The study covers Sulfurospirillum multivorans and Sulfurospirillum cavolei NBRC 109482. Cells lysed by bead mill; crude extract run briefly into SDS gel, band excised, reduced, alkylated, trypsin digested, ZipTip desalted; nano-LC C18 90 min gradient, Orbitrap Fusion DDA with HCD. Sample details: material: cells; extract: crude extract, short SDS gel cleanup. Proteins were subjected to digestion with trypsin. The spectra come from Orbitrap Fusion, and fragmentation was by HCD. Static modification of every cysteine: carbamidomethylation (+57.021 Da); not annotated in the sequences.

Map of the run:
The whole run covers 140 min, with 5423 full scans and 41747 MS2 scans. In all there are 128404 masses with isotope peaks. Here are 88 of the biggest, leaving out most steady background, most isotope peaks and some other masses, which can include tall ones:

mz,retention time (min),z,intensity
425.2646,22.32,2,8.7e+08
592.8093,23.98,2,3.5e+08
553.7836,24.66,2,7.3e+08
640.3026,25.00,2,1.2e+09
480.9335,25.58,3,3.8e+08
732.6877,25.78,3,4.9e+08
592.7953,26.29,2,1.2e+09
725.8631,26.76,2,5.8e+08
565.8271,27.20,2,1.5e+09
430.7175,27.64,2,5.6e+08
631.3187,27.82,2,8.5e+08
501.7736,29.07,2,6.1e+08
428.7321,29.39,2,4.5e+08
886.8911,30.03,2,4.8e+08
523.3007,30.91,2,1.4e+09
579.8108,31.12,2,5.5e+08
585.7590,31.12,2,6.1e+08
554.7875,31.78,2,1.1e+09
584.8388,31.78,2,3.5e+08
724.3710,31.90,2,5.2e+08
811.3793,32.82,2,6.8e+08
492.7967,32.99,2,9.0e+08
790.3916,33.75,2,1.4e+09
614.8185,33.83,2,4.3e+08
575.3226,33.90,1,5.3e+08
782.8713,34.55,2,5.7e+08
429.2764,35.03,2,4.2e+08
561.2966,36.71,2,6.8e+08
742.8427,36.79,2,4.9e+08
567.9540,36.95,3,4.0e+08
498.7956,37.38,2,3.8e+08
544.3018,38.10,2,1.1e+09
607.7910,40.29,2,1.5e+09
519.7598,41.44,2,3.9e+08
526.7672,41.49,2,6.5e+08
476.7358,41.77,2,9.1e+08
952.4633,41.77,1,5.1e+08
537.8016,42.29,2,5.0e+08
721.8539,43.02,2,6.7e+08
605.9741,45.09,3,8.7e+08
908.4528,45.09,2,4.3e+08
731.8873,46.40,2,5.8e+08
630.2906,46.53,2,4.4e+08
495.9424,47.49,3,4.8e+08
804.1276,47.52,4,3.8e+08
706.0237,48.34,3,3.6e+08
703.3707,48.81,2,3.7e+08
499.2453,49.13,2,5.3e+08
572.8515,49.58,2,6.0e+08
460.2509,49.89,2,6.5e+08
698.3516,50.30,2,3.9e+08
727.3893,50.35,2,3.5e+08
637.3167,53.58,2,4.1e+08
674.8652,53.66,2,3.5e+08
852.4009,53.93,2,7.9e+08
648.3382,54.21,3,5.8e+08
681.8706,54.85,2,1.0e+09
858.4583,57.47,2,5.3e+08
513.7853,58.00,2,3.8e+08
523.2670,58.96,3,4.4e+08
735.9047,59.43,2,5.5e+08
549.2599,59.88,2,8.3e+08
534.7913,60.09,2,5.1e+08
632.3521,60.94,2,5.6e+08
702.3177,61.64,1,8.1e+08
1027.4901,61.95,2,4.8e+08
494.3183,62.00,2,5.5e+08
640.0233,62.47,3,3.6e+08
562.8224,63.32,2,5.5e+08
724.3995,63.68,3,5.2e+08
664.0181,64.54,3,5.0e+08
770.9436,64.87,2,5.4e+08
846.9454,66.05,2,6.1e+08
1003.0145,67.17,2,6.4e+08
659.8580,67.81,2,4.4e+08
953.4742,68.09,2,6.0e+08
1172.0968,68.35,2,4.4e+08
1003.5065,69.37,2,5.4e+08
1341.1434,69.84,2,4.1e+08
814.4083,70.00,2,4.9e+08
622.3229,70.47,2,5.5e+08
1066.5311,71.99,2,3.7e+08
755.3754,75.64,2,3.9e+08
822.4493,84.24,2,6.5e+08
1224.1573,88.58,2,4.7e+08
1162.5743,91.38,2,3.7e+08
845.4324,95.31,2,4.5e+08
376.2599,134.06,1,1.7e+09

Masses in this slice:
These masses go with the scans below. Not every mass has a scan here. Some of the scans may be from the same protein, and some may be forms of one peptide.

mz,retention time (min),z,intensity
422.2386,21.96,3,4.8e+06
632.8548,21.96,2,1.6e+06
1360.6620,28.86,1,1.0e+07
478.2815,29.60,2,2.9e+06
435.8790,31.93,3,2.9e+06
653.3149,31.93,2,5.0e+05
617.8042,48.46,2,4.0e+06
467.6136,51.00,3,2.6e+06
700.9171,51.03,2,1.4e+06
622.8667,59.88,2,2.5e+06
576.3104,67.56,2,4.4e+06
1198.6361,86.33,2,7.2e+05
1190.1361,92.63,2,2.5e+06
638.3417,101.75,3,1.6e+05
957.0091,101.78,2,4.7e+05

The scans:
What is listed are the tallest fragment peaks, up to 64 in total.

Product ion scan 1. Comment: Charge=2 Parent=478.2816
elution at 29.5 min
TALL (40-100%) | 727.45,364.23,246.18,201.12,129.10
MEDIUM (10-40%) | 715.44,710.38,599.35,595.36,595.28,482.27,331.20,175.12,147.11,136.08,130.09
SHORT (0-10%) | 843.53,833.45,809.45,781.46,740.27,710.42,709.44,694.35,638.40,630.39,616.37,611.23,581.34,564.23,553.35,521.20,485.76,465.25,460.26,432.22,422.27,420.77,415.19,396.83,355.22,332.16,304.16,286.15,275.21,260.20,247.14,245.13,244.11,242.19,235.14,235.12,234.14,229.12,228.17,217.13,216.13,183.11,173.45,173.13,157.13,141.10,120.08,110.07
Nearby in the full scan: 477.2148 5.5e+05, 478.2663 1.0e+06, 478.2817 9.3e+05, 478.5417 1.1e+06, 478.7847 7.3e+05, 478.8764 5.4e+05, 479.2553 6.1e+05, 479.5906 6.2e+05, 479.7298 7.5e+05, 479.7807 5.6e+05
ID: DLPLRDVK [95%]
Peak labels: y1-H2O+ at 129.10 | y1-NH3+ at 130.09 | y1+ at 147.11 | a2+ at 201.12 | y2-H2O+ at 228.17 | b2+ at 229.12 | y2+ at 246.18 | y6-H2O++ at 355.22 | y6++ at 364.23 | y7++ at 420.77 | int. PLRD at 482.27 | int. PLRDV at 581.34 | b5+ at 595.36 | y5+ at 630.39 | y6-H2O+ at 709.44 | b6+ at 710.38 | y6-NH3+ at 710.42 | y6+ at 727.45 | a7+ at 781.46 | b7+ at 809.45

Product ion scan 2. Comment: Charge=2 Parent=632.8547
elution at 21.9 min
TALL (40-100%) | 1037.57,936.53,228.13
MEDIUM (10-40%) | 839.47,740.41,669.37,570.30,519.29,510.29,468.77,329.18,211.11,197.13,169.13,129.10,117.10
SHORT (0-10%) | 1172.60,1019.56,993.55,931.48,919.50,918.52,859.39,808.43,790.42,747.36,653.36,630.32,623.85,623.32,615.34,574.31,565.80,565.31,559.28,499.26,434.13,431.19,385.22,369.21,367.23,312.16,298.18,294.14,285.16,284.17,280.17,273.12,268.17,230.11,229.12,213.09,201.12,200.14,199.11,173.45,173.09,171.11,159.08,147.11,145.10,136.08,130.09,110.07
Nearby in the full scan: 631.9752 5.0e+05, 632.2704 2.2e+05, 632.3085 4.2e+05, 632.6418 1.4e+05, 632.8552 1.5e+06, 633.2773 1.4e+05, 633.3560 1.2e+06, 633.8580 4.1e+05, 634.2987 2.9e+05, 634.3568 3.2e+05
ID: VQTPVAVANTHK [99%]
Peak labels: imm H at 110.07 | y1-H2O+ at 129.10 | y1-NH3+ at 130.09 | y1+ at 147.11 | int. PV-CO at 169.13 | int. VA at 171.11 | int. PV at 197.13 | int. TP at 199.11 | a2+ at 200.14 | b2-NH3+ at 211.11 | b2+ at 228.13 | int. QT at 230.11 | int. PVA at 268.17 | int. TPV-H2O at 280.17 | y2+ at 284.17 | int. VAN at 285.16 | int. TPV at 298.18 | b3-NH3+ at 312.16 | b3+ at 329.18 | int. PVAV at 367.23 | int. TPVA at 369.21 | y3+ at 385.22 | y9++ at 468.77 | y4+ at 499.26 | y10-H2O++ at 510.29 | y10++ at 519.29 | y5+ at 570.30 | y11-H2O++ at 574.31 | p-H2O++ at 623.85 | y6+ at 669.37 | y7+ at 740.41 | y8+ at 839.47 | y9-H2O+ at 918.52 | y9-NH3+ at 919.50 | y9+ at 936.53 | y10-H2O+ at 1019.56 | y10+ at 1037.57

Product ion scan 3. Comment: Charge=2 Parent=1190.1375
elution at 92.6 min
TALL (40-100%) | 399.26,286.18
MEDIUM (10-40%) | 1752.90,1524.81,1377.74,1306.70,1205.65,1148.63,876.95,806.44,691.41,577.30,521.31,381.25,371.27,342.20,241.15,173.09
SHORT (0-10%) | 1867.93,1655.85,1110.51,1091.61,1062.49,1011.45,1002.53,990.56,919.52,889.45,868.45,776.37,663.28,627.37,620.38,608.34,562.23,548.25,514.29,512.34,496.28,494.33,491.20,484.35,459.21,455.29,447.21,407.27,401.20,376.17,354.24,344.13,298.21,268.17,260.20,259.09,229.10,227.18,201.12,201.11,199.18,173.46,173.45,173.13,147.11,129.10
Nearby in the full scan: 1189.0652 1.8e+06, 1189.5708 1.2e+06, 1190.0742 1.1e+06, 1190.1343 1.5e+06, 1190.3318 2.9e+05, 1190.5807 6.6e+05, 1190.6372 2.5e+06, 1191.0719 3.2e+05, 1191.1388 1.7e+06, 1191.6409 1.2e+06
ID: TAIIIDPMFATGGTAIDAVNFLK [99%]
Peak labels: y1-H2O+ at 129.10 | y1+ at 147.11 | b2+ at 173.09 | int. II-CO at 199.18 | int. PM-CO at 201.11 | int. II at 227.18 | int. PM at 229.10 | y2+ at 260.20 | b3-H2O+ at 268.17 | b3+ at 286.18 | int. AII at 298.21 | int. IID at 342.20 | int. DPM at 344.13 | a4+ at 371.27 | int. PMF at 376.17 | b4-H2O+ at 381.25 | b4+ at 399.26 | int. TAID at 401.20 | y3+ at 407.27 | int. PMFA at 447.21 | int. IIID at 455.29 | a5+ at 484.35 | int. DPMF at 491.20 | b5-H2O+ at 494.33 | b5+ at 512.34 | y4+ at 521.31 | int. PMFAT at 548.25 | y5+ at 620.38 | b6+ at 627.37 | y6+ at 691.41 | y7+ at 806.44 | y17++ at 876.95 | y8+ at 919.52 | y9+ at 990.56 | b9+ at 1002.53 | y10+ at 1091.61 | y11+ at 1148.63 | y12+ at 1205.65 | y13+ at 1306.70 | y14+ at 1377.74 | y15+ at 1524.81 | y16+ at 1655.85 | y17+ at 1752.90 | y18+ at 1867.93

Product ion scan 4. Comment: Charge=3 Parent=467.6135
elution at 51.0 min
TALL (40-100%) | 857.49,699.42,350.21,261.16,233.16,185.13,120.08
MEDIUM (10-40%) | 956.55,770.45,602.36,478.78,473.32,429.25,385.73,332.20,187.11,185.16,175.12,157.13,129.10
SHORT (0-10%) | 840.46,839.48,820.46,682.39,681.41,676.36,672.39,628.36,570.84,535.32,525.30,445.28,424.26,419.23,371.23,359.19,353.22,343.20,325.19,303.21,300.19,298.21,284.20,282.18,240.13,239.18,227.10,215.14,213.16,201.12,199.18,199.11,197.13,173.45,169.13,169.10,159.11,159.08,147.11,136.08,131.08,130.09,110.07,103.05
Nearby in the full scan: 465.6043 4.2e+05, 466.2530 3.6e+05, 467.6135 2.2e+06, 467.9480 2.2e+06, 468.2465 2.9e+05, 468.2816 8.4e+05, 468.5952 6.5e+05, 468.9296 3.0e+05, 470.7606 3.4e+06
ID: FLALVSAPEGLKR [99%]
Peak labels: imm F at 120.08 | int. SA-CO at 131.08 | int. LA-CO at 157.13 | int. SA at 159.08 | int. VS-CO at 159.11 | int. AP at 169.10 | y1+ at 175.12 | int. LA at 185.13 | int. LV-CO at 185.16 | int. VS at 187.11 | int. PE-CO at 199.11 | int. LV at 213.16 | int. PE at 227.10 | a2+ at 233.16 | b2+ at 261.16 | int. LVS-H2O at 282.18 | int. ALV at 284.20 | int. LAL at 298.21 | int. LVS at 300.19 | y2+ at 303.21 | b3+ at 332.20 | y6++ at 350.21 | int. ALVS at 371.23 | y7++ at 385.73 | y8++ at 429.25 | b4+ at 445.28 | y4+ at 473.32 | y9++ at 478.78 | int. PEGLK at 525.30 | y10++ at 535.32 | y11++ at 570.84 | y5+ at 602.36 | y6-H2O+ at 681.41 | y6-NH3+ at 682.39 | y6+ at 699.42 | y7+ at 770.45 | y8-H2O+ at 839.48 | y8-NH3+ at 840.46 | y8+ at 857.49 | y9+ at 956.55

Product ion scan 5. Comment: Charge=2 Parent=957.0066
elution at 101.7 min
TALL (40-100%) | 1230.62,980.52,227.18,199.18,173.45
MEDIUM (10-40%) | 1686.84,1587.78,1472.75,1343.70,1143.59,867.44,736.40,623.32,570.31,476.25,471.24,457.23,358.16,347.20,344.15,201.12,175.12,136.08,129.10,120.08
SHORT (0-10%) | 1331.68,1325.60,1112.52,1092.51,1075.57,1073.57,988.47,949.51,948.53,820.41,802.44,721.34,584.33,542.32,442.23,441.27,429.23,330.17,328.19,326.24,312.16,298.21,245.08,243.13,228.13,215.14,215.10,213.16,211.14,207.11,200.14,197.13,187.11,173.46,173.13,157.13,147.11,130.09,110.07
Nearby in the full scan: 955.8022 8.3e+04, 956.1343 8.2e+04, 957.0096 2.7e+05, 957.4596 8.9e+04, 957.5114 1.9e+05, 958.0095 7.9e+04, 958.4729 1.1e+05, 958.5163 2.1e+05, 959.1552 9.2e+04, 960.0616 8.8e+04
ID: LLVDEISYLMLFEATR [99%]
Peak labels: imm F at 120.08 | imm Y at 136.08 | int. IS-CO at 173.13 | y1+ at 175.12 | int. VD-CO at 187.11 | a2+ at 199.18 | int. IS at 201.12 | int. LV at 213.16 | int. VD at 215.10 | int. EI-CO at 215.14 | b2+ at 227.18 | int. EI at 243.13 | int. DE at 245.08 | int. EIS-H2O at 312.16 | b3+ at 326.24 | int. LVD at 328.19 | int. EIS at 330.17 | int. VDE at 344.15 | y3+ at 347.20 | int. DEI at 358.16 | b4+ at 441.27 | int. LVDE at 457.23 | y4+ at 476.25 | a5+ at 542.32 | b5+ at 570.31 | y5+ at 623.32 | y6+ at 736.40 | y7+ at 867.44 | y8+ at 980.52 | y9+ at 1143.59 | y10+ at 1230.62 | y11+ at 1343.70 | y12+ at 1472.75 | y13+ at 1587.78 | y14+ at 1686.84

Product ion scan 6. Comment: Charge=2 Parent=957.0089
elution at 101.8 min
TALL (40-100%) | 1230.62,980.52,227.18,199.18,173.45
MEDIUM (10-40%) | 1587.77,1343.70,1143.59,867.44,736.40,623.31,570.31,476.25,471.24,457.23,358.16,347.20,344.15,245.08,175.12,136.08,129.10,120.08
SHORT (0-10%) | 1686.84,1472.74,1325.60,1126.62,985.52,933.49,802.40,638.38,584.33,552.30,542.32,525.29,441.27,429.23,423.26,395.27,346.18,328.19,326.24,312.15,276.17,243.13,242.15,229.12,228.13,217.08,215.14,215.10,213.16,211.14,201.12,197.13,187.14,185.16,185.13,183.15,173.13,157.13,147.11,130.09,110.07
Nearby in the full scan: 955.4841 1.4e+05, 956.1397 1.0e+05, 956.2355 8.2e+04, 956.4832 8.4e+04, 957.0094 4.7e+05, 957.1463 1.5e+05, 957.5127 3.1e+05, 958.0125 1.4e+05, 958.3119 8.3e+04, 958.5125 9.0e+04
Same precursor as scan 5 and at about the same time. Recurring here: scan 5's y7+, y8+, y9+, y10+, y11+, y12+, y13+ and y14+.
ID: LLVDEISYLMLFEATR [99%]
Peak labels: imm F at 120.08 | imm Y at 136.08 | int. IS-CO at 173.13 | y1+ at 175.12 | int. LV-CO at 185.16 | a2+ at 199.18 | int. IS at 201.12 | int. LV at 213.16 | int. VD at 215.10 | int. EI-CO at 215.14 | int. DE-CO at 217.08 | b2+ at 227.18 | int. EI at 243.13 | int. DE at 245.08 | y2+ at 276.17 | b3+ at 326.24 | int. LVD at 328.19 | int. VDE at 344.15 | y3+ at 347.20 | int. DEI at 358.16 | b4-H2O+ at 423.26 | b4+ at 441.27 | int. LVDE at 457.23 | y4+ at 476.25 | a5+ at 542.32 | b5-H2O+ at 552.30 | b5+ at 570.31 | y5+ at 623.31 | y6+ at 736.40 | y7+ at 867.44 | b8+ at 933.49 | y8+ at 980.52 | y9+ at 1143.59 | y10+ at 1230.62 | y11+ at 1343.70 | y12+ at 1472.74 | y13+ at 1587.77 | y14+ at 1686.84

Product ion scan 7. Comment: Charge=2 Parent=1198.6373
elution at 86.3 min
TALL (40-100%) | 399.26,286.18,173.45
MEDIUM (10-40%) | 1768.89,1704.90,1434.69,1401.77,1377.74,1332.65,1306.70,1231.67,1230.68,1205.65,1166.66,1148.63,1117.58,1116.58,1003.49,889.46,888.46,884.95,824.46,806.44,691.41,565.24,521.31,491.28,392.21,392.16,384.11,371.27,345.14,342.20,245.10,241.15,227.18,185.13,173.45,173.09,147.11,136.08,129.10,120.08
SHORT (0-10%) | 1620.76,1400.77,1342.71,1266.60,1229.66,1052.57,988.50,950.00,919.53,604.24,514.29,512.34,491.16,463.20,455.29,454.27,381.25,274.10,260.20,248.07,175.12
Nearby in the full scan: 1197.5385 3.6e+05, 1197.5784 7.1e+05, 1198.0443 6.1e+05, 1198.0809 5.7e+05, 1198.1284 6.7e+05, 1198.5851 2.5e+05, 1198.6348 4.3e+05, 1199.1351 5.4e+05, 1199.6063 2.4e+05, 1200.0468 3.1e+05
ID: TAIIIDPM(ox)FATGGTAIDAVNFLK with an M+1 precursor [95%]
Peak labels: imm F at 120.08 | y1-H2O+ at 129.10 | y1+ at 147.11 | b2+ at 173.09 | y2+ at 260.20 | b3+ at 286.18 | int. IID at 342.20 | a4+ at 371.27 | b4-H2O+ at 381.25 | int. PM(ox)F at 392.16 | b4+ at 399.26 | int. IIID at 455.29 | int. PM(ox)FA at 463.20 | b5+ at 512.34 | y4+ at 521.31 | y6+ at 691.41 | y7+ at 806.44 | y17++ at 884.95 | y8+ at 919.53 | y11+ at 1148.63 | y12+ at 1205.65 | y13+ at 1306.70 | y14+ at 1377.74 | y17-CH4SO+ at 1704.90 | y17+ at 1768.89

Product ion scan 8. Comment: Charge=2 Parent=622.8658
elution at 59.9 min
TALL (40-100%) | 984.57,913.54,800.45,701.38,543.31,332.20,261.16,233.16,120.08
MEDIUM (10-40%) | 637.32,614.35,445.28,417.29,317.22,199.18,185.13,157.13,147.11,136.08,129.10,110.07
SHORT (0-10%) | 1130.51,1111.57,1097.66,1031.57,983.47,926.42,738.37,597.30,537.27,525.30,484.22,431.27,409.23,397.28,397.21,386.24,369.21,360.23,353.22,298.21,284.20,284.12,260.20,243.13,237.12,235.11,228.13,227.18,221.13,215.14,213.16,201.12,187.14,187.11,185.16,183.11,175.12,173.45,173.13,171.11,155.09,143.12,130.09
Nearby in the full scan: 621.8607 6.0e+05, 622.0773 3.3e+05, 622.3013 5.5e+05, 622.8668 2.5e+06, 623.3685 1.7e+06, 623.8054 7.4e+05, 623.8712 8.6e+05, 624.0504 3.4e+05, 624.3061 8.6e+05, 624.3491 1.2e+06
Against scan 4, this peptide measures about 156.10 Da lighter. Recurring here: scan 4's b2+, b3+ and b4+. Shifted by that mass: that scan's y2+ to 147.11 (y1+ here), y4+ to 317.22 (y3+ here), y6+ to 543.31 (y5+ here), y7+ to 614.35 (y6+ here), y8+ to 701.38 (y7+ here).
ID: FLALVSAPEGLK [99%]
Peak labels: imm F at 120.08 | y1-H2O+ at 129.10 | y1-NH3+ at 130.09 | int. GL-CO at 143.12 | y1+ at 147.11 | int. LA-CO at 157.13 | int. GL at 171.11 | int. LA at 185.13 | int. LV-CO at 185.16 | int. VS at 187.11 | int. LV at 213.16 | a2+ at 233.16 | y2+ at 260.20 | b2+ at 261.16 | int. PEG at 284.12 | int. ALV at 284.20 | int. LAL at 298.21 | y3+ at 317.22 | b3+ at 332.20 | int. PEGL at 397.21 | int. LALV at 397.28 | a4+ at 417.29 | b4+ at 445.28 | y5-H2O+ at 525.30 | y5+ at 543.31 | y6+ at 614.35 | y7+ at 701.38 | y8+ at 800.45 | y9+ at 913.54 | y10+ at 984.57 | y11+ at 1097.66
Likely interfering peptide: LLIETDAPYLTPMPHR, charge 3, m/z 623.00; its peaks: y1+ at 175.12 | b2+ at 227.18 | y3+ at 409.23 | y5+ at 637.32 | y6+ at 738.37 | y9+ at 1111.57

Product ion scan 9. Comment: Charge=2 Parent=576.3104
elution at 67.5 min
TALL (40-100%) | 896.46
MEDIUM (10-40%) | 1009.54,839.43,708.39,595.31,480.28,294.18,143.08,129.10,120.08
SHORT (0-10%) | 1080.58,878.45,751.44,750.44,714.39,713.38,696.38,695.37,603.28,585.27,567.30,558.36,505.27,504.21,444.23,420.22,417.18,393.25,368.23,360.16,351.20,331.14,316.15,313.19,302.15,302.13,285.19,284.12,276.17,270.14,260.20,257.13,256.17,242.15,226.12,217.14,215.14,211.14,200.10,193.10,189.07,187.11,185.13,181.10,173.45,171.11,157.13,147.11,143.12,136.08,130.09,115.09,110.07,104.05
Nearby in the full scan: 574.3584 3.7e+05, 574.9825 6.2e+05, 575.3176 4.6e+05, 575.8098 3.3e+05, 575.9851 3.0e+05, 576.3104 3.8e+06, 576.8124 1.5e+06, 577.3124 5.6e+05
ID: AALGMLDSVFK [99%]
Peak labels: imm M at 104.05 | a2+ at 115.09 | imm F at 120.08 | y1-H2O+ at 129.10 | y1-NH3+ at 130.09 | b2+ at 143.08 | int. LG-CO at 143.12 | y1+ at 147.11 | int. AL-CO at 157.13 | int. LG at 171.11 | int. AL at 185.13 | int. SV at 187.11 | int. GM at 189.07 | int. ALG at 242.15 | b3+ at 256.17 | y2-H2O+ at 276.17 | int. DSV-H2O at 284.12 | a4+ at 285.19 | y2+ at 294.18 | int. DSV at 302.13 | int. LGM at 302.15 | b4+ at 313.19 | int. LDS at 316.15 | int. MLD at 360.16 | y3+ at 393.25 | int. GMLD at 417.18 | y7++ at 420.22 | b5+ at 444.23 | y4+ at 480.28 | y9++ at 505.27 | p-H2O++ at 567.30 | y5+ at 595.31 | y6+ at 708.39 | y7+ at 839.43 | y8-H2O+ at 878.45 | y8+ at 896.46 | y9+ at 1009.54 | y10+ at 1080.58

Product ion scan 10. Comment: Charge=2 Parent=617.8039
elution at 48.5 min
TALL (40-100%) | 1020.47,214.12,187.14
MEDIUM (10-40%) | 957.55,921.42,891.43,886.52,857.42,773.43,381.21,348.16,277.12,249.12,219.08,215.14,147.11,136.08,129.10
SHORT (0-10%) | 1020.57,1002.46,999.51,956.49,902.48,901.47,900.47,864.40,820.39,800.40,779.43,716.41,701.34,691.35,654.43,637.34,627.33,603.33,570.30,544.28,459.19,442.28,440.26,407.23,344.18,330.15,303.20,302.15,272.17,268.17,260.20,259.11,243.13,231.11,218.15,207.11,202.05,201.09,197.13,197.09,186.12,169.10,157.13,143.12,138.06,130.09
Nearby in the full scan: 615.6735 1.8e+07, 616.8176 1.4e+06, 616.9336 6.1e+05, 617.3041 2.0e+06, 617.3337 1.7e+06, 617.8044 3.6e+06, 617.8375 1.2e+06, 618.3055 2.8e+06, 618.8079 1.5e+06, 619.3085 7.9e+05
ID: TLEAEFYYAK [99%]
Peak labels: y1-H2O+ at 129.10 | y1-NH3+ at 130.09 | imm Y at 136.08 | y1+ at 147.11 | a2+ at 187.14 | b2-H2O+ at 197.13 | int. EA at 201.09 | b2+ at 215.14 | y2+ at 218.15 | int. LE at 243.13 | int. EF-CO at 249.12 | int. EF-H2O at 259.11 | int. EF at 277.12 | int. AEF-H2O at 330.15 | b3+ at 344.18 | int. AEF at 348.16 | y3+ at 381.21 | y4+ at 544.28 | y5+ at 691.35 | y6+ at 820.39 | y7+ at 891.43 | y8-H2O+ at 1002.46 | y8+ at 1020.47

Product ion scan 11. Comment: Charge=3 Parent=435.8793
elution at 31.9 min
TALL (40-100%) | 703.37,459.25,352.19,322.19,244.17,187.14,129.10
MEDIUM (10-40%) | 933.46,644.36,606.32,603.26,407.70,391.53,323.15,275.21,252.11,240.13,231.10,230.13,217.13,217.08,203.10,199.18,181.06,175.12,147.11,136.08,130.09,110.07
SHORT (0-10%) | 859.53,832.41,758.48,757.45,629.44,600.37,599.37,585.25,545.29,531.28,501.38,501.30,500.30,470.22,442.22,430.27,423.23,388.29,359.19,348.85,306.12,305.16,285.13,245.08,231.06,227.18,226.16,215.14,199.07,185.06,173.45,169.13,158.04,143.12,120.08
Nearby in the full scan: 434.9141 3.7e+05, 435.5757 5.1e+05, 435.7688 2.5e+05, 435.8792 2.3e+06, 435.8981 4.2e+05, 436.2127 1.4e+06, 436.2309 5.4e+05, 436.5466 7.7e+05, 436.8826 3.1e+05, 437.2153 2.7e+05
ID: DEKTEPFHFR [99%]
Peak labels: imm H at 110.07 | imm F at 120.08 | y1+ at 175.12 | a2+ at 217.08 | y3++ at 230.13 | b2+ at 245.08 | y2-NH3+ at 305.16 | y2+ at 322.19 | y5++ at 352.19 | int. EKT at 359.19 | y6-H2O++ at 407.70 | y3-NH3+ at 442.22 | y3+ at 459.25 | y8++ at 531.28 | b5-H2O+ at 585.25 | b5+ at 603.26 | y4+ at 606.32 | y5+ at 703.37 | y6+ at 832.41 | y7+ at 933.46

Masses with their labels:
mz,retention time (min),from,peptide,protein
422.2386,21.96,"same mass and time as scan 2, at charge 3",VQTPVAVANTHK,pyrR
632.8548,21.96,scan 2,VQTPVAVANTHK,pyrR
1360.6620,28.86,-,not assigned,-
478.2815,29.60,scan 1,DLPLRDVK,pyrR
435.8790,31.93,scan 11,DEKTEPFHFR,pyrR
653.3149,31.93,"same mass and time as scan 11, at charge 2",DEKTEPFHFR,pyrR
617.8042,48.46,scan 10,TLEAEFYYAK,pyrR
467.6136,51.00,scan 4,FLALVSAPEGLKR,pyrR
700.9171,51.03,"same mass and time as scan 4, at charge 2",FLALVSAPEGLKR,pyrR
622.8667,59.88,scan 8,FLALVSAPEGLK,pyrR
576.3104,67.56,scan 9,AALGMLDSVFK,pyrR
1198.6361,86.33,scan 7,TAIIIDPM(ox)FATGGTAIDAVNFLK with an M+1 precursor,pyrR
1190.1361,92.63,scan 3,TAIIIDPMFATGGTAIDAVNFLK,pyrR
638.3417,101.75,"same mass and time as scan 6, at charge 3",LLVDEISYLMLFEATR,pyrR
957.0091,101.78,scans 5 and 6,LLVDEISYLMLFEATR,pyrR

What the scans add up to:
- Scans 1, 2, 3, 4, 5, 6, 7, 8, 9, 10 and 11: 9 peptides of Uracil phosphoribosyltransferase (pyrR, A0AA86ARE6). These scans cover residues 21-66, 79-89, 107-116, 125-147 and 156-168 of its 210 residues.